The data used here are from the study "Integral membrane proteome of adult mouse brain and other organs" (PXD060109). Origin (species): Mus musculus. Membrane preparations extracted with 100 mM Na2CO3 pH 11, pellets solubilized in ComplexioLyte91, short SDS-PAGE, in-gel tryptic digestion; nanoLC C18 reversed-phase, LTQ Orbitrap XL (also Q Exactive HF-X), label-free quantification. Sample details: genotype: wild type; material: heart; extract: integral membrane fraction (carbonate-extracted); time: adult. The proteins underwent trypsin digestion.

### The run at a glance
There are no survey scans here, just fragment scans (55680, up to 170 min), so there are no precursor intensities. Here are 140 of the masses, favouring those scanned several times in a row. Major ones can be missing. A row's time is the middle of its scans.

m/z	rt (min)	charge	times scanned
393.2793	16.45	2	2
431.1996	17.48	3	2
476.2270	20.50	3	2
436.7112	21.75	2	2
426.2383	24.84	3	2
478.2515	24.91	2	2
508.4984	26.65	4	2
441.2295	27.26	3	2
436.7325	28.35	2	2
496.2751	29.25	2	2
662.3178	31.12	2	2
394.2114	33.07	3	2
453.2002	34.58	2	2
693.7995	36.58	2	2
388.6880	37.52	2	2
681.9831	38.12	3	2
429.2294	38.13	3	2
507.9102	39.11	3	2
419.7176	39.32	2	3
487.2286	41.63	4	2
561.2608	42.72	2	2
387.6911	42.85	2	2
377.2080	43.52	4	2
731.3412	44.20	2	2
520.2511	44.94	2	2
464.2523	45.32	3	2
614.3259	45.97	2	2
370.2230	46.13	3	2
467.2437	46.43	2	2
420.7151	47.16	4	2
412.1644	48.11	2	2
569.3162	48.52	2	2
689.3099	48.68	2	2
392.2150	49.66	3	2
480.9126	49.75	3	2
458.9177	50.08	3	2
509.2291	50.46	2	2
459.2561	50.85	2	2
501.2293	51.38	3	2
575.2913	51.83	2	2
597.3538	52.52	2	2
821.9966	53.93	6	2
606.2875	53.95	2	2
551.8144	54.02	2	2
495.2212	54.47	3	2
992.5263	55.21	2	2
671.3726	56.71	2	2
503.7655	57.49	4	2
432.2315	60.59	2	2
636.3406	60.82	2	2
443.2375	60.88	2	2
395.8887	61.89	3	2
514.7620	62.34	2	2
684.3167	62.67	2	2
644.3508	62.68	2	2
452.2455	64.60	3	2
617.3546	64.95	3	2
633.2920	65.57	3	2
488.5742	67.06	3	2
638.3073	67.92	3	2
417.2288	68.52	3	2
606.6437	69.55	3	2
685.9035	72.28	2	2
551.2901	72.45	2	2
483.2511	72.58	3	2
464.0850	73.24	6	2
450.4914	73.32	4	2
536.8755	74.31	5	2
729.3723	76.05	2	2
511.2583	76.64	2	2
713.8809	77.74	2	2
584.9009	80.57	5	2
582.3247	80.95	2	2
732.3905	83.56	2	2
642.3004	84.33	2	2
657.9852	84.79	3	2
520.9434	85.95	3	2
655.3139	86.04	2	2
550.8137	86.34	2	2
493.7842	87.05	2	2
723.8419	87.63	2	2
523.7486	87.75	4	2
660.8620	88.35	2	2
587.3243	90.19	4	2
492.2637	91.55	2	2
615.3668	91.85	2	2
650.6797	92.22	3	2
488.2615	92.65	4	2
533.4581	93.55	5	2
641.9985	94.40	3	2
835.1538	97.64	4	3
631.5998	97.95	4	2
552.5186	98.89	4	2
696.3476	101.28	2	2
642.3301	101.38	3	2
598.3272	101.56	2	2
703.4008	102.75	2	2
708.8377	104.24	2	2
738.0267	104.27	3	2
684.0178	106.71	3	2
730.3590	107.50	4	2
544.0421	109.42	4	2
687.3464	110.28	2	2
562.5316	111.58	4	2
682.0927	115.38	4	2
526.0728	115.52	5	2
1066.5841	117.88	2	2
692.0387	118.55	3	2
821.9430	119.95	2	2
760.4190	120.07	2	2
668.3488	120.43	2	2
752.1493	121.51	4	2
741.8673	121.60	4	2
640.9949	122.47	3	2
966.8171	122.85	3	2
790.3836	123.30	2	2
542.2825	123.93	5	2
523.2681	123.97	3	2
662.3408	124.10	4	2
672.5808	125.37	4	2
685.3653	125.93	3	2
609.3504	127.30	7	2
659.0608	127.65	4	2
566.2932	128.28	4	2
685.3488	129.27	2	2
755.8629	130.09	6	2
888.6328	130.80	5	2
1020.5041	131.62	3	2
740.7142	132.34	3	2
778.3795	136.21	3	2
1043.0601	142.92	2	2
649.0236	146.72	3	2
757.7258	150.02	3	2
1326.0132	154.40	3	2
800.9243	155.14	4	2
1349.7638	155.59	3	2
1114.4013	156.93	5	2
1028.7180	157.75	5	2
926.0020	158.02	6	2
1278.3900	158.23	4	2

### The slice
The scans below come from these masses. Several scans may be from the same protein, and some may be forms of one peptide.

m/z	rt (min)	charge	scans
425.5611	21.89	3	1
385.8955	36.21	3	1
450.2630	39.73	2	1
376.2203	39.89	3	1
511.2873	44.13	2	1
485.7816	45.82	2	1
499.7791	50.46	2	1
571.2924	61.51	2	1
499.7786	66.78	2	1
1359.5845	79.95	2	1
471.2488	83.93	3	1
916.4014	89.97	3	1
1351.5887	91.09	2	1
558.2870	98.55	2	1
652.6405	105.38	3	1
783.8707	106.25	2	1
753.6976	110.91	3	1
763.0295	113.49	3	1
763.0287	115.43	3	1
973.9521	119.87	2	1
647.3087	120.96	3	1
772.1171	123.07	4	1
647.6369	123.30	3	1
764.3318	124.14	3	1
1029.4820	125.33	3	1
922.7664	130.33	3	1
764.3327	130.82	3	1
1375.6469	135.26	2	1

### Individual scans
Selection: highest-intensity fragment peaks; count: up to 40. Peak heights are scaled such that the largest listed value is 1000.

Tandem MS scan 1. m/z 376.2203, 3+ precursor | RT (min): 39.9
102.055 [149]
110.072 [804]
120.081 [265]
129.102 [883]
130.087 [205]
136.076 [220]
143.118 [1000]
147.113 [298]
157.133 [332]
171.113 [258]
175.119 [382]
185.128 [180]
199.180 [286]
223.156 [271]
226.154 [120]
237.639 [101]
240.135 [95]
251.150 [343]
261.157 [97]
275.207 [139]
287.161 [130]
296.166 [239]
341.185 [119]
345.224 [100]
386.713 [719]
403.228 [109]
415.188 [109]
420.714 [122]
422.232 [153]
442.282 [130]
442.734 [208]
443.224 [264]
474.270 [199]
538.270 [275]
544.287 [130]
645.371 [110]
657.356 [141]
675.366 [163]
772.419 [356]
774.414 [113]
Peak identities: 147.113 (y1 +K), 275.207 (y2 +K), 675.366 (y6), 772.419 (y7 +P), 386.713 (y7 2+), 422.232 (y8 2+ +A), 171.113 (b2 +AV), 129.102 (y1-H2O), 130.087 (y1-NH3), 657.356 (y6-H2O), 143.118 (a2), 102.055 (Imm-E)
Hits:
* AVIAPS(fo)GVEKK, 0.85
Source protein: NADH dehydrogenase [ubiquinone] 1 beta subcomplex subunit 11, mitochondrial (Ndufb11, O09111)

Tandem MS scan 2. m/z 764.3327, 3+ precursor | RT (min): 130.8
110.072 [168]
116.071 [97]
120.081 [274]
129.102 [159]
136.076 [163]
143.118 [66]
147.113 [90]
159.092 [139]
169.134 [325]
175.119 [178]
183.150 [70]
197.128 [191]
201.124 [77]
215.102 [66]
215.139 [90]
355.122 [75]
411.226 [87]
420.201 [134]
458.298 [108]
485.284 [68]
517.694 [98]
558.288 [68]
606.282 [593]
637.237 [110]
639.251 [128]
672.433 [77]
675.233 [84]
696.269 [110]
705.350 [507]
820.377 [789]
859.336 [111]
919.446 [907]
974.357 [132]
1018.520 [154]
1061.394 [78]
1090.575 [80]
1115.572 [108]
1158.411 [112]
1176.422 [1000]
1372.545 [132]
Peak identities: 175.119 (y1 +R), 420.201 (y3 +NM), 606.282 (y4 +W), 705.350 (y5 +V), 820.377 (y6 +D), 919.446 (y7 +V), 1018.520 (y8 +V), 1115.572 (y9 +P), 558.288 (y9 2+), 355.122 (b3 +(fo)-NPD), 639.251 (b5 +FH), 696.269 (b6 +G), 859.336 (b7 +Y), 974.357 (b8 +D), 1061.394 (b9 +S), 1176.422 (b10 +D), 637.237 (b11 2+ +P), 1372.545 (b12 +V), 1158.411 (b10-H2O), 169.134 (internal-PV-CO), 197.128 (internal-PV), 215.102 (internal-VD), 411.226 (internal-DPVV), 110.072 (Imm-H), 120.081 (Imm-F), 136.076 (Imm-Y), 159.092 (Imm-W)
Hits:
* (fo)-NPDFHGYDSDPVVDVWNMR, 0.85
Source protein: NADH dehydrogenase [ubiquinone] 1 beta subcomplex subunit 11, mitochondrial (Ndufb11, O09111)

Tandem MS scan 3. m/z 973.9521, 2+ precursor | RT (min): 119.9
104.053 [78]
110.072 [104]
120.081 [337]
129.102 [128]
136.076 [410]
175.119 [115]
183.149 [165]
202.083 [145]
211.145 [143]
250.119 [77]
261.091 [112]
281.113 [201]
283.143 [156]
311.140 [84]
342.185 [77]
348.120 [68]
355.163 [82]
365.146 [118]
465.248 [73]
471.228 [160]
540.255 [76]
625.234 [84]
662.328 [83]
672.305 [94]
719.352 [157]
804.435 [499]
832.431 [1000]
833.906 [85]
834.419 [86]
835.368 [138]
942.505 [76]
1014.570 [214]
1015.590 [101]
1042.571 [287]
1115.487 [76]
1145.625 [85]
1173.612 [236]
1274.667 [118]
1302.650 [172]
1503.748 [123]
Peak identities: 281.113 (y2 +FD), 1115.487 (y9), 662.328 (b5), 719.352 (b6 +G), 832.431 (b7 +L), 465.248 (b8 2+ +P), 1042.571 (b9 +I), 1173.612 (b10 +M), 1302.650 (b11 +E), 1503.748 (b13 +SN), 833.906 (b14 2+ +Y), 804.435 (a7), 1014.570 (a9), 1274.667 (a11), 183.149 (internal-LP-CO), 202.083 (internal-SN), 211.145 (internal-LP), 261.091 (internal-ME), 283.143 (internal-YF-CO), 311.140 (internal-YF), 342.185 (internal-PIM), 365.146 (internal-SNY), 471.228 (internal-PIME), 672.305 (internal-PIMESN), 104.053 (Imm-M), 120.081 (Imm-F), 136.076 (Imm-Y)
Hits:
* YREVNGLPIMESNYFD, 0.99
Source protein: NADH dehydrogenase [ubiquinone] 1 beta subcomplex subunit 11, mitochondrial (Ndufb11, O09111)

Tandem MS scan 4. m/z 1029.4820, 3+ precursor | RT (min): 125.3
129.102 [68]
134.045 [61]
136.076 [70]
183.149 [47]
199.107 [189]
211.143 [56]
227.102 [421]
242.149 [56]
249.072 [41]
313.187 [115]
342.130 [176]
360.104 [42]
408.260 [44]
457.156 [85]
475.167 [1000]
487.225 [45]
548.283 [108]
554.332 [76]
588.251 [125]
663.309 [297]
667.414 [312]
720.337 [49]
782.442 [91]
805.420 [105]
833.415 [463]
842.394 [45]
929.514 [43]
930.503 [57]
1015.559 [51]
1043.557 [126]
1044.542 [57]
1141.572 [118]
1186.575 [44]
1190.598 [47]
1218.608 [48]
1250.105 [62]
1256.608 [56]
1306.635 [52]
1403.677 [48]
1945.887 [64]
Peak identities: 134.045 (y1 +D), 249.072 (y2 +D), 475.167 (y4 +PE), 588.251 (y5 +L), 1141.572 (y10), 1256.608 (y11 +D), 1403.677 (y12 +F), 548.283 (b4), 663.309 (b5 +N(deam)), 720.337 (b6 +G), 833.415 (b7 +L), 1043.557 (b9 +PI), 1190.598 (b10 +M(ox)), 842.394 (b14 2+), 1945.887 (b16 +FD), 1250.105 (b21 2+), 1306.635 (b22 2+ +L), 360.104 (y3-H2O), 457.156 (y4-H2O), 805.420 (a7), 1015.559 (a9), 183.149 (internal-LP-CO), 199.107 (internal-PE-CO), 211.143 (internal-LP), 227.102 (internal-PE), 242.149 (internal-IQ), 313.187 (internal-PSK), 342.130 (internal-PED), 487.225 (internal-PIM(ox)E), 554.332 (internal-PSKIQ), 667.414 (internal-PSKIQL), 136.076 (Imm-Y)
Hits:
* YREVN(deam)GLPIM(ox)ESNYFDPSKIQLPEDD, 0.98
Source protein: NADH dehydrogenase [ubiquinone] 1 beta subcomplex subunit 11, mitochondrial (Ndufb11, O09111)

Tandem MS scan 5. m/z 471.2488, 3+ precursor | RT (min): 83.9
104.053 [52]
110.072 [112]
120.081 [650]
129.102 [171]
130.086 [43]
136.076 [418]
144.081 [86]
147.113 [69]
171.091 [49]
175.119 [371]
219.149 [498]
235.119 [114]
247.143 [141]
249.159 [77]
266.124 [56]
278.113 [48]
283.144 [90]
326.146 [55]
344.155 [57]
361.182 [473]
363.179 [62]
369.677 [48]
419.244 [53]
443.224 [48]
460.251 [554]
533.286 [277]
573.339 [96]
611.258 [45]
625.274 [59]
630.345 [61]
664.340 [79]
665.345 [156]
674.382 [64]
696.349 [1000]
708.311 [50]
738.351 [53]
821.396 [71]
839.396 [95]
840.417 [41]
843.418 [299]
Peak identities: 175.119 (y1 +R), 361.182 (y3 +GE), 460.251 (y4 +V), 573.339 (y5 +L), 674.382 (y6 +T), 738.351 (b6), 369.677 (b6 2+), 839.396 (b7 +T), 344.155 (y3-NH3), 443.224 (y4-NH3), 821.396 (b7-H2O), 363.179 (internal-PHQ), 625.274 (internal-PHQFD), 110.072 (Imm-H), 120.081 (Imm-F)
Hits:
* LPHQFDTLVGER, 0.90
Source protein: ATP-dependent translocase ABCB1 (Abcb1a, P21447) (or a close relative)
Probably mixed in: VFYNIMR (2+, m/z 471.75): 247.143 (b2), 419.244 (y3), 533.286 (y4), 696.349 (y5), 843.418 (y6)

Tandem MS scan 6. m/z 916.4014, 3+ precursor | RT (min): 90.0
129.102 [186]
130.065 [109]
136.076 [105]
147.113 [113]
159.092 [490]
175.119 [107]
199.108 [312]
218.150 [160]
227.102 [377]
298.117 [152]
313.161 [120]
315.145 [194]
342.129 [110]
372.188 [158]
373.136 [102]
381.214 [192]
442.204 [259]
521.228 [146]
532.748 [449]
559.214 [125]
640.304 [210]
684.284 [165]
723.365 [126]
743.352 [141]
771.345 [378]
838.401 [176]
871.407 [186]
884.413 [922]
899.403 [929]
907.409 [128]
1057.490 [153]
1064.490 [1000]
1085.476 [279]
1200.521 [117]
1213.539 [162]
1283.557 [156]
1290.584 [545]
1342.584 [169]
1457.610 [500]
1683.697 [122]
Peak identities: 147.113 (y1 +K), 218.150 (y2 +A), 381.214 (y3 +Y), 723.365 (y6 +ENV), 838.401 (y7 +D), 1064.490 (y9 +PE), 532.748 (y9 2+), 1290.584 (y11 +PE), 313.161 (b2 +(fo)-QR), 442.204 (b3 +E), 640.304 (b5 +PT), 771.345 (b6 +M), 899.403 (b7 +Q), 1085.476 (b8 +W), 1213.539 (b9 +Q), 1342.584 (b10 +E), 1457.610 (b11 +D), 1683.697 (b13 +PE), 129.102 (y1-H2O), 743.352 (a6), 871.407 (a7), 1057.490 (a8), 199.108 (internal-PT), 227.102 (internal-EP), 315.145 (internal-QW), 342.129 (internal-EDP), 373.136 (internal-QED), 559.214 (internal-WQED), 684.284 (internal-PEDENV), 136.076 (Imm-Y), 159.092 (Imm-W)
Hits:
* (fo)-QREPTMQWQEDPEPEDENVYAK, 0.90
Source protein: NADH dehydrogenase [ubiquinone] 1 beta subcomplex subunit 11, mitochondrial (Ndufb11, O09111)

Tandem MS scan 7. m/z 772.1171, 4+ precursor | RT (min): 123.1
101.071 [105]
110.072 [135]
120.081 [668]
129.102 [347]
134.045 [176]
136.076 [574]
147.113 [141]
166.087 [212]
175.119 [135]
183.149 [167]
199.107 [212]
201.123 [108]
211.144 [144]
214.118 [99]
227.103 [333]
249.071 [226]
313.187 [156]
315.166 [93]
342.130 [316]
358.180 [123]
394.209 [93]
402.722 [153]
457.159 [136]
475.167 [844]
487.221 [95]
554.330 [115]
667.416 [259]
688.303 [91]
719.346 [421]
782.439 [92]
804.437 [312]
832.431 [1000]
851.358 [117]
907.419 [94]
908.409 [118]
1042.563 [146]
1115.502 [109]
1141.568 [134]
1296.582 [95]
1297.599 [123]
Relative to scan 4, this peptide measures about 0.98 Da lighter. Shared peaks include that scan's y1, y2, y4 and y10. Moved by the same mass: that scan's b6 to 719.346, b7 to 832.431, b9 to 1042.563.
Peak identities: 134.045 (y1 +D), 249.071 (y2 +D), 475.167 (y4 +PE), 1141.568 (y10), 719.346 (b6), 832.431 (b7 +L), 1042.563 (b9 +PI), 457.159 (y4-H2O), 804.437 (a7), 183.149 (internal-LP-CO), 199.107 (internal-PE-CO), 211.144 (internal-LP), 214.118 (internal-VN), 227.103 (internal-PE), 313.187 (internal-PSK), 342.130 (internal-PED), 358.180 (internal-PIM(ox)), 487.221 (internal-PIM(ox)E), 554.330 (internal-PSKIQ), 667.416 (internal-PSKIQL), 101.071 (Imm-Q), 120.081 (Imm-F), 136.076 (Imm-Y)
Hits:
* YREVNGLPIM(ox)ESNYFDPSKIQLPEDD, 0.90
Source protein: NADH dehydrogenase [ubiquinone] 1 beta subcomplex subunit 11, mitochondrial (Ndufb11, O09111)

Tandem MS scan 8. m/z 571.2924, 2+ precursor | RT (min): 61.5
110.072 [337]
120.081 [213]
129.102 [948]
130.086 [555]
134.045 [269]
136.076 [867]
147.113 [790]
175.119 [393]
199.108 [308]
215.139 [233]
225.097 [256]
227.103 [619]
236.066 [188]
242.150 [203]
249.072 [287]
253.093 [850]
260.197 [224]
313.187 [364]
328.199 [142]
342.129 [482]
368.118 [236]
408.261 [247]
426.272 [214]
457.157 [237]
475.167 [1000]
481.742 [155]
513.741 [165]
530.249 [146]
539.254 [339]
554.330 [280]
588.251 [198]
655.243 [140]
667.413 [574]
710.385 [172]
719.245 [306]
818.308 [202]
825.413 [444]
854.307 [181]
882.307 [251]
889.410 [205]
Relative to scan 7, the neutral mass is about 1943.87 Da lighter. The peaks in common include scan 7's y1, y2 and y4.
Peak identities: 134.045 (y1 +D), 249.072 (y2 +D), 475.167 (y4 +PE), 588.251 (y5 +L), 313.187 (b3 +PSK), 426.272 (b4 +I), 554.330 (b5 +Q), 667.413 (b6 +L), 457.157 (y4-H2O), 408.261 (b4-H2O), 342.129 (internal-PED)
Hits:
* PSKIQLPEDD, 0.99
Source protein: NADH dehydrogenase [ubiquinone] 1 beta subcomplex subunit 11, mitochondrial (Ndufb11, O09111)

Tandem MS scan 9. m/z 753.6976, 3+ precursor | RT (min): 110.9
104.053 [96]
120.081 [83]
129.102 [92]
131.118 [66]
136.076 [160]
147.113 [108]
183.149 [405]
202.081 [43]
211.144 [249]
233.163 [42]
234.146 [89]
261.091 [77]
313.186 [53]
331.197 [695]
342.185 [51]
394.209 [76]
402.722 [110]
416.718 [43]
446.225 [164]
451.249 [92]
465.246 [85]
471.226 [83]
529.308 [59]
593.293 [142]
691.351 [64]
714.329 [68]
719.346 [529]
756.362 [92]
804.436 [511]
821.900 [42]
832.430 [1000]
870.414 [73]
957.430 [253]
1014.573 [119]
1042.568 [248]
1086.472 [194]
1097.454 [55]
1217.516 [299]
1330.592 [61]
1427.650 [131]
Against scan 3, the neutral mass is about 312.18 Da heavier. Recurring here: scan 3's b6, b7, b8 2+ and b9. Shifted by that mass: scan 3's y2 to 593.293 (y5 here), y9 to 1427.650 (y12 here).
Peak identities: 147.113 (y1 +K), 234.146 (y2 +S), 331.197 (y3 +P), 446.225 (y4 +D), 593.293 (y5 +F), 756.362 (y6 +Y), 957.430 (y8 +SN), 1086.472 (y9 +E), 1217.516 (y10 +M), 1330.592 (y11 +I), 1427.650 (y12 +P), 714.329 (y12 2+), 719.346 (b6), 832.430 (b7 +L), 416.718 (b7 2+), 465.246 (b8 2+ +P), 1042.568 (b9 +I), 129.102 (y1-H2O), 313.186 (y3-H2O), 691.351 (a6), 804.436 (a7), 1014.573 (a9), 183.149 (internal-LP-CO), 202.081 (internal-SN), 211.144 (internal-LP), 261.091 (internal-ME), 342.185 (internal-PIM), 471.226 (internal-PIME), 104.053 (Imm-M), 120.081 (Imm-F), 136.076 (Imm-Y)
Hits:
* YREVNGLPIMESNYFDPSK, 0.99
Source protein: NADH dehydrogenase [ubiquinone] 1 beta subcomplex subunit 11, mitochondrial (Ndufb11, O09111)

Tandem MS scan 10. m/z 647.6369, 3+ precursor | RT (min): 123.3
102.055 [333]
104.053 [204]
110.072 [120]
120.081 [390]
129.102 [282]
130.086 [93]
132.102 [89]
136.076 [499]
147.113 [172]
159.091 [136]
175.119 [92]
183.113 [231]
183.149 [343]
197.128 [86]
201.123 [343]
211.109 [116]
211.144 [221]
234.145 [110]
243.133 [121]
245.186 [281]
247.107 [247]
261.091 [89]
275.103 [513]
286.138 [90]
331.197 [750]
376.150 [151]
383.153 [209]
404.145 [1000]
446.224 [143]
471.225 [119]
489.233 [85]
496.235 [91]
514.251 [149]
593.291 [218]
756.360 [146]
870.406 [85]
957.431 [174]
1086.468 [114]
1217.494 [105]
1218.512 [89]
Against scan 9, the neutral mass is about 318.18 Da lighter. Shared peaks include that scan's y1, y2, y3, y4, y5, y6, y8 and y9. Shifted by that mass: scan 9's b7 to 514.251 (b5 here).
Peak identities: 147.113 (y1 +K), 234.145 (y2 +S), 331.197 (y3 +P), 446.224 (y4 +D), 593.291 (y5 +F), 756.360 (y6 +Y), 870.406 (y7 +N), 957.431 (y8 +S), 1086.468 (y9 +E), 514.251 (b5), 129.102 (y1-H2O), 130.086 (y1-NH3), 211.109 (b2-H2O), 383.153 (b4-H2O), 496.235 (b5-H2O), 102.055 (a1), 201.123 (a2), 183.149 (internal-LP-CO), 211.144 (internal-LP), 261.091 (internal-ME), 286.138 (internal-N(deam)GL), 471.225 (internal-PIME), 104.053 (Imm-M), 120.081 (Imm-F), 136.076 (Imm-Y)
Hits:
* EVN(deam)GLPIMESNYFDPSK, 0.95
Source protein: NADH dehydrogenase [ubiquinone] 1 beta subcomplex subunit 11, mitochondrial (Ndufb11, O09111)

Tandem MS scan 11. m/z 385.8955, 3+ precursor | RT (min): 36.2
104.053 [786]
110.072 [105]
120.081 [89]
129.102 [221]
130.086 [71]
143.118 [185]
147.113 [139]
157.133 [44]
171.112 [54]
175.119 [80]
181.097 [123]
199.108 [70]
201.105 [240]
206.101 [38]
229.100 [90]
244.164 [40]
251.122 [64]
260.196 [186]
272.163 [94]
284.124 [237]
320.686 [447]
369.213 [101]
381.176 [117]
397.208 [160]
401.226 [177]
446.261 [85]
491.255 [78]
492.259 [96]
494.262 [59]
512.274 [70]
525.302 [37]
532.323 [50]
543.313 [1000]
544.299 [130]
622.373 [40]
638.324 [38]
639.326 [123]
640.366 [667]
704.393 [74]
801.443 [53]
Peak identities: 147.113 (y1 +K), 704.393 (y6), 801.443 (y7 +P), 401.226 (y7 2+), 171.112 (b2 +AV), 129.102 (y1-H2O), 130.086 (y1-NH3), 543.313 (y4-NH3), 272.163 (y4-NH3 2+), 143.118 (a2), 369.213 (internal-IAPS)
Hits:
* AVIAPSGVEK(cam)K, 0.35
Source protein: NADH dehydrogenase [ubiquinone] 1 beta subcomplex subunit 11, mitochondrial (Ndufb11, O09111), if the peptide is right

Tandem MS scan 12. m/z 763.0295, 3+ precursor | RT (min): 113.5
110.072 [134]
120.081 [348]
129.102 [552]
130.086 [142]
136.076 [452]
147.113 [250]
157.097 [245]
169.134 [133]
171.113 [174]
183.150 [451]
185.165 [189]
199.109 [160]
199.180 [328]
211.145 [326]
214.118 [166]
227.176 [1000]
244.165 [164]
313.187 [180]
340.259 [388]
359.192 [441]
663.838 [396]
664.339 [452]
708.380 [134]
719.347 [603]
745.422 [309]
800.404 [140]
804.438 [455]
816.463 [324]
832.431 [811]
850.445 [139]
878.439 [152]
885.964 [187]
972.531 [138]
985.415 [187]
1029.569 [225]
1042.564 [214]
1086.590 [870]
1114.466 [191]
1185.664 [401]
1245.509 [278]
Peak identities: 147.113 (y1 +K), 359.192 (y3 +PS(fo)), 985.415 (y8), 1114.466 (y9 +E), 1245.509 (y10 +M), 719.347 (b6), 832.431 (b7 +L), 1042.564 (b9 +PI), 129.102 (y1-H2O), 130.086 (y1-NH3), 804.438 (a7), 120.081 (Imm-F), 136.076 (Imm-Y)
Hits:
* YREVNGLPIMESNYFDPS(fo)K, 0.40
Source protein: NADH dehydrogenase [ubiquinone] 1 beta subcomplex subunit 11, mitochondrial (Ndufb11, O09111), if the peptide is right

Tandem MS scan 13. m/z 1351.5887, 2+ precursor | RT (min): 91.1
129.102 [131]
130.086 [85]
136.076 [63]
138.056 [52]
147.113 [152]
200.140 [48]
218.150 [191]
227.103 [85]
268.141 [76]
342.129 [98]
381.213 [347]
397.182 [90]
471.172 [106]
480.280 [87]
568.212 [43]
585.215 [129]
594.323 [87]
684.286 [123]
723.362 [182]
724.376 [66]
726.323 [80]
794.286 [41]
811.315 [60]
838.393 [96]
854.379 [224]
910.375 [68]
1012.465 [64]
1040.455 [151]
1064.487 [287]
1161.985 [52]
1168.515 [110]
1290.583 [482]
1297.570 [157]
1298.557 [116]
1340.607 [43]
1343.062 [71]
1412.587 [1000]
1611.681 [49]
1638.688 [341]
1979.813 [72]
Compared with scan 6, the neutral mass is about 45.02 Da lighter. Recurring here: that scan's y1, y2, y3, y6, y7, y9 and y11. Moved by the same mass: scan 6's b2 to 268.141, b3 to 397.182, b6 to 726.323, b7 to 854.379, b8 to 1040.455.
Peak identities: 147.113 (y1 +K), 218.150 (y2 +A), 381.213 (y3 +Y), 480.280 (y4 +V), 594.323 (y5 +N), 723.362 (y6 +E), 838.393 (y7 +D), 1064.487 (y9 +PE), 1290.583 (y11 +PE), 268.141 (b2 +(pyro)-QR), 397.182 (b3 +E), 726.323 (b6 +PTM), 854.379 (b7 +Q), 1040.455 (b8 +W), 1168.515 (b9 +Q), 1297.570 (b10 +E), 1412.587 (b11 +D), 1638.688 (b13 +PE), 1979.813 (b16 +PED), 129.102 (y1-H2O), 130.086 (y1-NH3), 200.140 (y2-H2O), 1012.465 (a8), 1343.062 (precursor-NH3 2+), 227.103 (internal-EP), 342.129 (internal-EDP), 471.172 (internal-EDPE), 585.215 (internal-PEDEN), 684.286 (internal-PEDENV), 136.076 (Imm-Y)
Hits:
* (pyro)-QREPTMQWQEDPEPEDENVYAK, 0.99
Source protein: NADH dehydrogenase [ubiquinone] 1 beta subcomplex subunit 11, mitochondrial (Ndufb11, O09111)

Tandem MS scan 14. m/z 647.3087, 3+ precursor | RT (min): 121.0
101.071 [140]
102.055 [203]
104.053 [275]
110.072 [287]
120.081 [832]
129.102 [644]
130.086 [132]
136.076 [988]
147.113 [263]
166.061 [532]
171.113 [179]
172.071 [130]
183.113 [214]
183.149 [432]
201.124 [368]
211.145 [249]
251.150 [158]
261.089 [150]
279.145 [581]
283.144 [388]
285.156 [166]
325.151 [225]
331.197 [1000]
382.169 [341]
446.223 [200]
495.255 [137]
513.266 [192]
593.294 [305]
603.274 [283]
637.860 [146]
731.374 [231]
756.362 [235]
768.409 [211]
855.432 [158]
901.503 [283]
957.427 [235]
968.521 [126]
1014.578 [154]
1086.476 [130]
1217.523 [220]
Relative to scan 10, the neutral mass is about 0.98 Da lighter. The peaks in common include that scan's y1, y3, y4, y5, y6, y8 and y9. Shifted by that mass: scan 10's b5 to 513.266.
Peak identities: 147.113 (y1 +K), 331.197 (y3 +PS), 446.223 (y4 +D), 593.294 (y5 +F), 756.362 (y6 +Y), 957.427 (y8 +SN), 1086.476 (y9 +E), 1217.523 (y10 +M), 513.266 (b5), 129.102 (y1-H2O), 130.086 (y1-NH3), 325.151 (b3-H2O), 382.169 (b4-H2O), 495.255 (b5-H2O), 102.055 (a1), 201.124 (a2), 171.113 (internal-GL), 172.071 (internal-NG), 183.149 (internal-LP-CO), 211.145 (internal-LP), 261.089 (internal-ME), 285.156 (internal-NGL), 104.053 (Imm-M), 120.081 (Imm-F), 136.076 (Imm-Y)
Hits:
* EVNGLPIMESNYFDPSK, 0.99
Source protein: NADH dehydrogenase [ubiquinone] 1 beta subcomplex subunit 11, mitochondrial (Ndufb11, O09111)

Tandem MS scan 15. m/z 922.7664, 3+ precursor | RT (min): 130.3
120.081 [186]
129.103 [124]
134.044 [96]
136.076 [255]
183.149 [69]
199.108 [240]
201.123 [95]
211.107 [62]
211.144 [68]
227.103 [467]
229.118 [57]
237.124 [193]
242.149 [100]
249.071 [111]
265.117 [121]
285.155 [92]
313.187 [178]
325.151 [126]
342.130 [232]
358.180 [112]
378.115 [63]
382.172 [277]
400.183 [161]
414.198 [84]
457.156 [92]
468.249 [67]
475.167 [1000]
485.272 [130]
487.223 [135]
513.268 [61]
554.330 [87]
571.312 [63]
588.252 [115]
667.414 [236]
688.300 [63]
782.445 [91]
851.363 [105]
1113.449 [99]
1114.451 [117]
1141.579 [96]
Relative to scan 7, the neutral mass is about 319.16 Da lighter. Recurring here: scan 7's y1, y2, y4 and y10. Shifted by that mass: that scan's b6 to 400.183 (b4 here), b7 to 513.268 (b5 here).
Peak identities: 134.044 (y1 +D), 249.071 (y2 +D), 378.115 (y3 +E), 475.167 (y4 +P), 588.252 (y5 +L), 1141.579 (y10), 229.118 (b2 +EV), 400.183 (b4 +NG), 513.268 (b5 +L), 457.156 (y4-H2O), 211.107 (b2-H2O), 325.151 (b3-H2O), 382.172 (b4-H2O), 201.123 (a2), 485.272 (a5), 183.149 (internal-LP-CO), 199.108 (internal-PE-CO), 211.144 (internal-LP), 227.103 (internal-PE), 242.149 (internal-IQ), 285.155 (internal-NGL), 313.187 (internal-PSK), 342.130 (internal-PED), 358.180 (internal-PIM(ox)), 468.249 (internal-QLPE), 487.223 (internal-PIM(ox)E), 554.330 (internal-PSKIQ), 667.414 (internal-PSKIQL), 688.300 (internal-PIM(ox)ESN), 120.081 (Imm-F), 136.076 (Imm-Y)
Hits:
* EVNGLPIM(ox)ESNYFDPSKIQLPEDD, 0.90
Source protein: NADH dehydrogenase [ubiquinone] 1 beta subcomplex subunit 11, mitochondrial (Ndufb11, O09111)

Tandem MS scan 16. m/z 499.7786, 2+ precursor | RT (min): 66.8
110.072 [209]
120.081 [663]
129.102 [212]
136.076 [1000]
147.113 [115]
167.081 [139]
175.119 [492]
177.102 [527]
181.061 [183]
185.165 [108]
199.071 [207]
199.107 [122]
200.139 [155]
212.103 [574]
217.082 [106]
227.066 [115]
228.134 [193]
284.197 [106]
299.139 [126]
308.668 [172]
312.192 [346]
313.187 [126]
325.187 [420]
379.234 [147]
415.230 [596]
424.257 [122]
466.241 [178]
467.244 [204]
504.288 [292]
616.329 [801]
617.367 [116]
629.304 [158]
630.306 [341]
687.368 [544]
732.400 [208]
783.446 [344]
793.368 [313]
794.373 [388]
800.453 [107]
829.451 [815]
Peak identities: 147.113 (y1 +K), 616.329 (y6), 308.668 (y6 2+), 687.368 (y7 +A), 800.453 (y8 +I), 199.107 (b2 +(fo)-AV), 312.192 (b3 +I), 129.102 (y1-H2O), 284.197 (a3)
Hits:
* (fo)-AVIAPSGVEK, 0.35
Source protein: NADH dehydrogenase [ubiquinone] 1 beta subcomplex subunit 11, mitochondrial (Ndufb11, O09111), if the peptide is right

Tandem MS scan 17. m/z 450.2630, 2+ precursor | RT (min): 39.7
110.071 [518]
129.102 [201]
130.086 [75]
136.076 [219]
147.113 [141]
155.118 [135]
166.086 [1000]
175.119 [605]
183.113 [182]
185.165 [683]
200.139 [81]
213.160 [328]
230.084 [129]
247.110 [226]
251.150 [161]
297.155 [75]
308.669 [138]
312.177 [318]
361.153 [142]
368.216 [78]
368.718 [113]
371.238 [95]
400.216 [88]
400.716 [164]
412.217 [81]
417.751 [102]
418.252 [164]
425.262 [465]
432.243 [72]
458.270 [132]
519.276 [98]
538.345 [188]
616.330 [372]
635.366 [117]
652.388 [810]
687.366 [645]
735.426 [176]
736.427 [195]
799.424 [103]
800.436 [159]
Peak identities: 147.113 (y1 +K), 432.243 (y4 +GVE), 519.276 (y5 +S), 616.330 (y6 +P), 308.669 (y6 2+), 687.366 (y7 +A), 213.160 (b2 +VI), 129.102 (y1-H2O), 130.086 (y1-NH3), 185.165 (a2)
Hits:
* VIAPSGVEK, 0.99
Source protein: NADH dehydrogenase [ubiquinone] 1 beta subcomplex subunit 11, mitochondrial (Ndufb11, O09111)

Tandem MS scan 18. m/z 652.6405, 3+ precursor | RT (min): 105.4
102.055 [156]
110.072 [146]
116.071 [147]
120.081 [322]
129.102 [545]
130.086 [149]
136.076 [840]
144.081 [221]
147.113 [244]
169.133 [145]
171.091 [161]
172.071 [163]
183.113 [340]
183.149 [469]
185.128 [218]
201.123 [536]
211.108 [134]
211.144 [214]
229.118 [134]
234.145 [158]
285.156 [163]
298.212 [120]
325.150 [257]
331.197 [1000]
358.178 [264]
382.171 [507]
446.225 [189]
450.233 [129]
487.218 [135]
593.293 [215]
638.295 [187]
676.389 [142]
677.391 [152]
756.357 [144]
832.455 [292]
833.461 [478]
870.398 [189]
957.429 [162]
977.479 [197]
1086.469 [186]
Compared with scan 14, this peptide measures about 16.00 Da heavier. Shared peaks include scan 14's y1, y3, y4, y5, y6, y8 and y9.
Peak identities: 147.113 (y1 +K), 234.145 (y2 +S), 331.197 (y3 +P), 446.225 (y4 +D), 593.293 (y5 +F), 756.357 (y6 +Y), 870.398 (y7 +N), 957.429 (y8 +S), 1086.469 (y9 +E), 229.118 (b2 +EV), 129.102 (y1-H2O), 130.086 (y1-NH3), 211.108 (b2-H2O), 325.150 (b3-H2O), 382.171 (b4-H2O), 102.055 (a1), 201.123 (a2), 172.071 (internal-NG), 183.149 (internal-LP-CO), 211.144 (internal-LP), 285.156 (internal-NGL), 358.178 (internal-PIM(ox)), 120.081 (Imm-F), 136.076 (Imm-Y)
Hits:
* EVNGLPIM(ox)ESNYFDPSK, 0.99
Source protein: NADH dehydrogenase [ubiquinone] 1 beta subcomplex subunit 11, mitochondrial (Ndufb11, O09111)

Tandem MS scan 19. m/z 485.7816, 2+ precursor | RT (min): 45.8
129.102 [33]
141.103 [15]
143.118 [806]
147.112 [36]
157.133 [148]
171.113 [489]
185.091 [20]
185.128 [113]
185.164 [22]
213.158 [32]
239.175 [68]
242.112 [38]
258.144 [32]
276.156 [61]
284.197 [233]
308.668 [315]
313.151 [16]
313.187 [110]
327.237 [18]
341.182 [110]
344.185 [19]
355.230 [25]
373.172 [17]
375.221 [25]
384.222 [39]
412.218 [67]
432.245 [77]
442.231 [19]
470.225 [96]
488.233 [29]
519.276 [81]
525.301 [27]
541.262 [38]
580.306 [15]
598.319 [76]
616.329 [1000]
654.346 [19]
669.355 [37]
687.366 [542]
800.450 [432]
Compared with scan 17, this peptide measures about 71.04 Da heavier. Recurring here: that scan's y1, y4, y5, y6, y6 2+ and y7. Moved by the same mass: that scan's b2 to 284.197 (b3 here).
Peak identities: 147.112 (y1 +K), 276.156 (y2 +E), 375.221 (y3 +V), 432.245 (y4 +G), 519.276 (y5 +S), 616.329 (y6 +P), 308.668 (y6 2+), 687.366 (y7 +A), 344.185 (y7 2+), 800.450 (y8 +I), 171.113 (b2 +AV), 284.197 (b3 +I), 355.230 (b4 +A), 129.102 (y1-H2O), 258.144 (y2-H2O), 598.319 (y6-H2O), 669.355 (y7-H2O), 143.118 (a2), 327.237 (a4), 157.133 (internal-IA-CO), 185.091 (internal-PS), 185.128 (internal-IA), 185.164 (internal-VI-CO), 213.158 (internal-VI), 242.112 (internal-PSG), 313.151 (internal-APSG), 341.182 (internal-PSGV), 373.172 (internal-SGVE), 470.225 (internal-PSGVE)
Hits:
* AVIAPSGVEK, 0.99
Source protein: NADH dehydrogenase [ubiquinone] 1 beta subcomplex subunit 11, mitochondrial (Ndufb11, O09111)

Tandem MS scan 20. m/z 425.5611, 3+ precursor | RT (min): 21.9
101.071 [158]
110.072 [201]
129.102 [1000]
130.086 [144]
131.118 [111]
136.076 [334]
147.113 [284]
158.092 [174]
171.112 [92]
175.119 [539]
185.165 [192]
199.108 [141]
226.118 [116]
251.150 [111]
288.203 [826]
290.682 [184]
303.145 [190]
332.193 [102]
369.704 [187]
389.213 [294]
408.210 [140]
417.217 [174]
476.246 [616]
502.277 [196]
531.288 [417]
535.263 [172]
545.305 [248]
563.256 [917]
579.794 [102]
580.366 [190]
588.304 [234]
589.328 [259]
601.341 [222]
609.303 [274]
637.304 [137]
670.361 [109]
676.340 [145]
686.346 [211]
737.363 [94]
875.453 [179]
Peak identities: 147.113 (y1 +K), 332.193 (y3 +GQ), 389.213 (y4 +G), 476.246 (y5 +S), 589.328 (y6 +L), 875.453 (y9 +GTQ), 502.277 (y10 2+ +K), 588.304 (y12 2+ +GD), 686.346 (b7), 130.086 (y1-NH3), 579.794 (y12-NH3 2+), 129.102 (a2), 101.071 (Imm-Q)
Hits:
* VGDKGTQLSGGQK, 0.99
Source protein: ATP-dependent translocase ABCB1 (Abcb1a, P21447) (or a close relative)

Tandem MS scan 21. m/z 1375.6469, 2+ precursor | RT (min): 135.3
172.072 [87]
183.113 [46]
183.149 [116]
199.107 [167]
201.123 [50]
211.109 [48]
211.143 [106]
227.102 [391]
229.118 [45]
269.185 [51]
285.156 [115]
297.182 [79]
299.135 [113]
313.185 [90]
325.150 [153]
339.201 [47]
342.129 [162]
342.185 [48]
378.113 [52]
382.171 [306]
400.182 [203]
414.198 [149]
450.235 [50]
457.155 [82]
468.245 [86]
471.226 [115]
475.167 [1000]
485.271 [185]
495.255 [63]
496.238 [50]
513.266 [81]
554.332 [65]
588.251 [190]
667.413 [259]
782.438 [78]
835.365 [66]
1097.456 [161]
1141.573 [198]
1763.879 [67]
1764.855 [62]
Compared with scan 15, this peptide measures about 16.00 Da lighter. The peaks in common include that scan's b2, b4, b5, y3, y4, y5 and y10.
Peak identities: 378.113 (y3 +EDD), 475.167 (y4 +P), 588.251 (y5 +L), 1141.573 (y10), 229.118 (b2 +EV), 400.182 (b4 +NG), 513.266 (b5 +L), 457.155 (y4-H2O), 211.109 (b2-H2O), 325.150 (b3-H2O), 382.171 (b4-H2O), 495.255 (b5-H2O), 496.238 (b5-NH3), 201.123 (a2), 485.271 (a5), 172.072 (internal-NG), 183.149 (internal-LP-CO), 199.107 (internal-PE-CO), 211.143 (internal-LP), 227.102 (internal-PE), 285.156 (internal-NGL), 313.185 (internal-PSK), 339.201 (internal-QLP), 342.129 (internal-PED), 342.185 (internal-PIM), 468.245 (internal-QLPE), 471.226 (internal-PIME), 554.332 (internal-PSKIQ), 667.413 (internal-PSKIQL)
Hits:
* EVNGLPIMESNYFDPSKIQLPEDD, 0.90
Source protein: NADH dehydrogenase [ubiquinone] 1 beta subcomplex subunit 11, mitochondrial (Ndufb11, O09111)

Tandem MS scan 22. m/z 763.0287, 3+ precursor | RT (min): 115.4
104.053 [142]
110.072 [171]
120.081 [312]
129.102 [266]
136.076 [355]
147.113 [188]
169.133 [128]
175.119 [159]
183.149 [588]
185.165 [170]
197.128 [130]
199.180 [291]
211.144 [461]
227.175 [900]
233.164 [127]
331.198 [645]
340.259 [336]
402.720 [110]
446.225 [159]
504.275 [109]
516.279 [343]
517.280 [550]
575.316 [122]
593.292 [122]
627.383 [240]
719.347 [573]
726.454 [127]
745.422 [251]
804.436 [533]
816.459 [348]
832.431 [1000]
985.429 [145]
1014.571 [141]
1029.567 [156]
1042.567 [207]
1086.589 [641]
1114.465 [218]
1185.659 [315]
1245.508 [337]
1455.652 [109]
Against scan 9, the neutral mass is about 27.99 Da heavier. Shared peaks include scan 9's b6, b7, b9, y1, y3, y4 and y5. Moved by the same mass: scan 9's y8 to 985.429, y9 to 1114.465, y10 to 1245.508, y12 to 1455.652.
Peak identities: 147.113 (y1 +K), 331.198 (y3 +PS), 446.225 (y4 +D), 593.292 (y5 +F), 985.429 (y8 +S(fo)NY), 1114.465 (y9 +E), 1245.508 (y10 +M), 1455.652 (y12 +PI), 719.347 (b6), 832.431 (b7 +L), 1042.567 (b9 +PI), 129.102 (y1-H2O), 804.436 (a7), 1014.571 (a9), 104.053 (Imm-M), 120.081 (Imm-F), 136.076 (Imm-Y)
Hits:
* YREVNGLPIMES(fo)NYFDPSK, 0.85
Source protein: NADH dehydrogenase [ubiquinone] 1 beta subcomplex subunit 11, mitochondrial (Ndufb11, O09111)

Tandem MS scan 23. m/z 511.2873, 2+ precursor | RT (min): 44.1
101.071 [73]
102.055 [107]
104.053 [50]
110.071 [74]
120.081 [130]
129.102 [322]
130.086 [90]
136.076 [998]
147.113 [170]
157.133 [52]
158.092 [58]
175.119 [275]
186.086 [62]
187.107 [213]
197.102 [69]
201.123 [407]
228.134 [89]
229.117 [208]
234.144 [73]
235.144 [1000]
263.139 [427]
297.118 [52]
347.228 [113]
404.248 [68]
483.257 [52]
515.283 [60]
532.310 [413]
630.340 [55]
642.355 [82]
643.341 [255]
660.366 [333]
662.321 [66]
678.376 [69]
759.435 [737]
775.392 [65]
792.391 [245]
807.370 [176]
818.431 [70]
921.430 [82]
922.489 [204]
Peak identities: 147.113 (y1 +K), 347.228 (y3 +SL), 532.310 (y5 +GQ), 660.366 (y6 +Q), 759.435 (y7 +V), 922.489 (y8 +Y), 263.139 (b2 +VY), 129.102 (y1-H2O), 130.086 (y1-NH3), 515.283 (y5-NH3), 642.355 (y6-H2O), 643.341 (y6-NH3), 235.144 (a2), 158.092 (internal-QG-CO), 186.086 (internal-QG), 201.123 (internal-SL), 228.134 (internal-VQ), 101.071 (Imm-Q), 136.076 (Imm-Y)
Hits:
* VYVQGQSLK, 0.99
Source protein: Complement factor H (Cfh, P06909)

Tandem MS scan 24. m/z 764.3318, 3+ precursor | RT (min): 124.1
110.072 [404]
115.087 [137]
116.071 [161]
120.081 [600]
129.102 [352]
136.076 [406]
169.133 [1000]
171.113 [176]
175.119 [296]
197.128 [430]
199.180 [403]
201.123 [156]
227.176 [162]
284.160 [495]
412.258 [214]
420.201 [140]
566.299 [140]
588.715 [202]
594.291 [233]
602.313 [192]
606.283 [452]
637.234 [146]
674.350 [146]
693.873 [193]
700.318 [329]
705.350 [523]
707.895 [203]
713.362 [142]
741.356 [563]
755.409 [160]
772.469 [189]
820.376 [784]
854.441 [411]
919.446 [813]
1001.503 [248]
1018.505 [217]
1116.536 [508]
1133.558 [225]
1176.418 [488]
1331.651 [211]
Peak identities: 175.119 (y1 +R), 420.201 (y3 +NM), 606.283 (y4 +W), 705.350 (y5 +V), 820.376 (y6 +D), 919.446 (y7 +V), 1018.505 (y8 +V), 1176.418 (b10), 588.715 (b10 2+), 637.234 (b11 2+ +P), 169.133 (internal-PV-CO), 197.128 (internal-PV), 110.072 (Imm-H), 120.081 (Imm-F), 136.076 (Imm-Y)
Hits:
* (fo)-NPDFHGYDSDPVVDVWNMR, 0.20
* NPDFHGYDS(fo)DPVVDVWNMR, 0.15
Localization is not certain.
Source protein: NADH dehydrogenase [ubiquinone] 1 beta subcomplex subunit 11, mitochondrial (Ndufb11, O09111), if the peptide is right

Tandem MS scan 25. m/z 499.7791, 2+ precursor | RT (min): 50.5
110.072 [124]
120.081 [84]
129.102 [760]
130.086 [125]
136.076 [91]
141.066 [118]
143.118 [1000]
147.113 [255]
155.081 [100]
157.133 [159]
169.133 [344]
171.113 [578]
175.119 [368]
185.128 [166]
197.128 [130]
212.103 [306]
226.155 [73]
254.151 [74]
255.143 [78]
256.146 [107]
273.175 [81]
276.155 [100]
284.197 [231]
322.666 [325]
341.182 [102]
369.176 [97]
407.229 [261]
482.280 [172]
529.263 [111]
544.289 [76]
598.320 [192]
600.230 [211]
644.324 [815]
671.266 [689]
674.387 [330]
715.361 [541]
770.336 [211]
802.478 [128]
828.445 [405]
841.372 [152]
Relative to scan 19, the neutral mass is about 28.00 Da heavier. Shared peaks include scan 19's b2, b3, y1 and y2. Moved by the same mass, divided by the ion's charge: scan 19's y6 to 644.324, y6 2+ to 322.666, y7 to 715.361, y8 to 828.445.
Peak identities: 147.113 (y1 +K), 276.155 (y2 +E), 644.324 (y6), 322.666 (y6 2+), 715.361 (y7 +A), 828.445 (y8 +I), 171.113 (b2 +AV), 284.197 (b3 +I), 129.102 (y1-H2O), 130.086 (y1-NH3), 529.263 (y5-H2O), 143.118 (a2), 157.133 (internal-IA-CO), 185.128 (internal-IA), 369.176 (internal-PS(fo)GV)
Hits:
* AVIAPS(fo)GVEK, 0.85
Source protein: NADH dehydrogenase [ubiquinone] 1 beta subcomplex subunit 11, mitochondrial (Ndufb11, O09111)

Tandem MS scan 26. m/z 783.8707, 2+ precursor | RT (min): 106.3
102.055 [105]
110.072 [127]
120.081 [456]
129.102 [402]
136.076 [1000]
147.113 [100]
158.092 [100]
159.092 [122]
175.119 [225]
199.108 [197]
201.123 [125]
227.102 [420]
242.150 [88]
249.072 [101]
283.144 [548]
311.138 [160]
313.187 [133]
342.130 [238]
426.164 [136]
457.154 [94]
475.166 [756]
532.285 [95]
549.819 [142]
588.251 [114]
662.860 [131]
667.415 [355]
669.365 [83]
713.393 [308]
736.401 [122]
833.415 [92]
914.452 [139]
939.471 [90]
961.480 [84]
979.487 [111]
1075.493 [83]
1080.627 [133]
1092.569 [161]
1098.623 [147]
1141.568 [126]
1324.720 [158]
Compared with scan 8, the neutral mass is about 425.16 Da heavier. Shared peaks include scan 8's y2, y4 and y5. Moved by the same mass: that scan's b5 to 979.487 (b8 here), b6 to 1092.569 (b9 here).
Peak identities: 249.072 (y2 +DD), 475.166 (y4 +PE), 588.251 (y5 +L), 1141.568 (y10), 311.138 (b2 +YF), 426.164 (b3 +D), 979.487 (b8), 1092.569 (b9 +L), 457.154 (y4-H2O), 939.471 (y8-H2O), 833.415 (b7-H2O), 961.480 (b8-H2O), 283.144 (a2), 199.108 (internal-PE-CO), 227.102 (internal-PE), 242.150 (internal-IQ), 313.187 (internal-PSK), 342.130 (internal-PED), 667.415 (internal-PSKIQL), 102.055 (Imm-E), 120.081 (Imm-F), 136.076 (Imm-Y)
Hits:
* YFDPSKIQLPEDD, 0.85
Source protein: NADH dehydrogenase [ubiquinone] 1 beta subcomplex subunit 11, mitochondrial (Ndufb11, O09111)

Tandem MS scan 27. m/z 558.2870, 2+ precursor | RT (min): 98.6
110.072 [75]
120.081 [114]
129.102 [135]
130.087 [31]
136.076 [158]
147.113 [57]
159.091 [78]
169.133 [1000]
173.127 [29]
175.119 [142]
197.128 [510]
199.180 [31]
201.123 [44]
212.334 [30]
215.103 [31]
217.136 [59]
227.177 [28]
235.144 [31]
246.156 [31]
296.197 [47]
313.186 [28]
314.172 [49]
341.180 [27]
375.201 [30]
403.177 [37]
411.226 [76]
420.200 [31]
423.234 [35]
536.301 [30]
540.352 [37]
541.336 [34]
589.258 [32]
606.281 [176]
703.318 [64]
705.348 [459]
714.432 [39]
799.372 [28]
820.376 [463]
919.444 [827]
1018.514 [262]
Compared with scan 2, the neutral mass is about 1175.42 Da lighter. The peaks in common include scan 2's y1, y3, y4, y5, y6, y7 and y8. Shifted by that mass: scan 2's b12 to 197.128 (b2 here).
Peak identities: 175.119 (y1 +R), 420.200 (y3 +NM), 606.281 (y4 +W), 705.348 (y5 +V), 820.376 (y6 +D), 919.444 (y7 +V), 1018.514 (y8 +V), 197.128 (b2 +PV), 296.197 (b3 +V), 411.226 (b4 +D), 403.177 (y3-NH3), 589.258 (y4-NH3), 169.133 (a2), 215.103 (internal-VD), 314.172 (internal-VVD), 159.091 (Imm-W)
Hits:
* PVVDVWNMR, 0.99
Source protein: NADH dehydrogenase [ubiquinone] 1 beta subcomplex subunit 11, mitochondrial (Ndufb11, O09111)

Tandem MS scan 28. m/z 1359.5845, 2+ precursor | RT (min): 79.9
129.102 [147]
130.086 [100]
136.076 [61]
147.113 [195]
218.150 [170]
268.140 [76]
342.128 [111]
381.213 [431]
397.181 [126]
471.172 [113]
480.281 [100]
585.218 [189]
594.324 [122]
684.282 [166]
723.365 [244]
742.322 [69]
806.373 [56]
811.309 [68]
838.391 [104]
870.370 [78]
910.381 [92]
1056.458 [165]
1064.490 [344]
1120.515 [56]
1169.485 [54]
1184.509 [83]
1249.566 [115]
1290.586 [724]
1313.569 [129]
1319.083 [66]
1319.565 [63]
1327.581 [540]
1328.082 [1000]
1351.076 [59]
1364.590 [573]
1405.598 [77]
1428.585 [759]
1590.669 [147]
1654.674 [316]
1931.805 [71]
Against scan 13, this peptide measures about 15.99 Da heavier. Shared peaks include scan 13's y2, y3, y4, y5, y6, y7, y9 and y11. Shifted by that mass: that scan's b6 to 742.322, b7 to 870.370, b8 to 1056.458, b9 to 1184.509, b10 to 1313.569.
Peak identities: 147.113 (y1 +K), 218.150 (y2 +A), 381.213 (y3 +Y), 480.281 (y4 +V), 594.324 (y5 +N), 723.365 (y6 +E), 838.391 (y7 +D), 1064.490 (y9 +PE), 1290.586 (y11 +PE), 1405.598 (y12 +D), 268.140 (b2 +(pyro)-QR), 397.181 (b3 +E), 742.322 (b6 +PTM(ox)), 870.370 (b7 +Q), 1056.458 (b8 +W), 1184.509 (b9 +Q), 1313.569 (b10 +E), 1428.585 (b11 +D), 1654.674 (b13 +PE), 1169.485 (b19 2+), 129.102 (y1-H2O), 130.086 (y1-NH3), 806.373 (b7-CH4SO), 1120.515 (b9-CH4SO), 1249.566 (b10-CH4SO), 1364.590 (b11-CH4SO), 1931.805 (b16-CH4SO), 1327.581 (precursor-CH4SO 2+), 1351.076 (precursor-NH3 2+), 342.128 (internal-EDP), 471.172 (internal-EDPE), 585.218 (internal-PEDEN), 684.282 (internal-PEDENV), 136.076 (Imm-Y), 1328.082 (precursor-CH4SO 2+ iso1)
Hits:
* (pyro)-QREPTM(ox)QWQEDPEPEDENVYAK, 0.99
Source protein: NADH dehydrogenase [ubiquinone] 1 beta subcomplex subunit 11, mitochondrial (Ndufb11, O09111)

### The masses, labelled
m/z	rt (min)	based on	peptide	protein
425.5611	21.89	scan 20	VGDKGTQLSGGQK	Abcb1a (or a close relative)
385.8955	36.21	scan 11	AVIAPSGVEK(cam)K (only a guess)	Ndufb11, if the peptide is right
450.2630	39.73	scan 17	VIAPSGVEK	Ndufb11
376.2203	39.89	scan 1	AVIAPS(fo)GVEKK	Ndufb11
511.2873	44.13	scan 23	VYVQGQSLK	Cfh
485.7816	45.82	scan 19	AVIAPSGVEK	Ndufb11
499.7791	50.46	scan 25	AVIAPS(fo)GVEK	Ndufb11
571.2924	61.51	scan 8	PSKIQLPEDD	Ndufb11
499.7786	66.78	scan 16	(fo)-AVIAPSGVEK (only a guess)	Ndufb11, if the peptide is right
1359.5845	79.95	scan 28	(pyro)-QREPTM(ox)QWQEDPEPEDENVYAK	Ndufb11
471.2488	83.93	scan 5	LPHQFDTLVGER	Abcb1a (or a close relative)
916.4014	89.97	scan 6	(fo)-QREPTMQWQEDPEPEDENVYAK	Ndufb11
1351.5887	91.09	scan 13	(pyro)-QREPTMQWQEDPEPEDENVYAK	Ndufb11
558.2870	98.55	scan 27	PVVDVWNMR	Ndufb11
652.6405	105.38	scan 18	EVNGLPIM(ox)ESNYFDPSK	Ndufb11
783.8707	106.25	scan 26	YFDPSKIQLPEDD	Ndufb11
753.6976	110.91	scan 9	YREVNGLPIMESNYFDPSK	Ndufb11
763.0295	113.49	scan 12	YREVNGLPIMESNYFDPS(fo)K (only a guess)	Ndufb11, if the peptide is right
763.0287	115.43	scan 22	YREVNGLPIMES(fo)NYFDPSK	Ndufb11
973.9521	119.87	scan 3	YREVNGLPIMESNYFD	Ndufb11
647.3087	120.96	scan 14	EVNGLPIMESNYFDPSK	Ndufb11
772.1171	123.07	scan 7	YREVNGLPIM(ox)ESNYFDPSKIQLPEDD	Ndufb11
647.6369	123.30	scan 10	EVN(deam)GLPIMESNYFDPSK	Ndufb11
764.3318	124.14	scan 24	(fo)-NPDFHGYDSDPVVDVWNMR (only a guess)	Ndufb11, if the peptide is right
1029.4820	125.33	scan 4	YREVN(deam)GLPIM(ox)ESNYFDPSKIQLPEDD	Ndufb11
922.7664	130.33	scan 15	EVNGLPIM(ox)ESNYFDPSKIQLPEDD	Ndufb11
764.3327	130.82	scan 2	(fo)-NPDFHGYDSDPVVDVWNMR	Ndufb11
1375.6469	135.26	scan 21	EVNGLPIMESNYFDPSKIQLPEDD	Ndufb11

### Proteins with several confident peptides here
- Scans 1, 2, 3, 4, 6, 7, 8, 9, 10, 13, 14, 15, 17, 18, 19, 21, 22, 25, 26, 27 and 28: 13 peptides of NADH dehydrogenase [ubiquinone] 1 beta subcomplex subunit 11, mitochondrial (Ndufb11, O09111). These scans cover residues 34-44, 46-86 and 126-151 of its 151 residues. Scans 11, 12, 16 and 24 may belong here too.
- Scans 5 and 20: 2 peptides of ATP-dependent translocase ABCB1 (Abcb1a, P21447). These scans cover residues 512-523 and 1165-1177 of its 1276 residues. Each could also come from a close relative.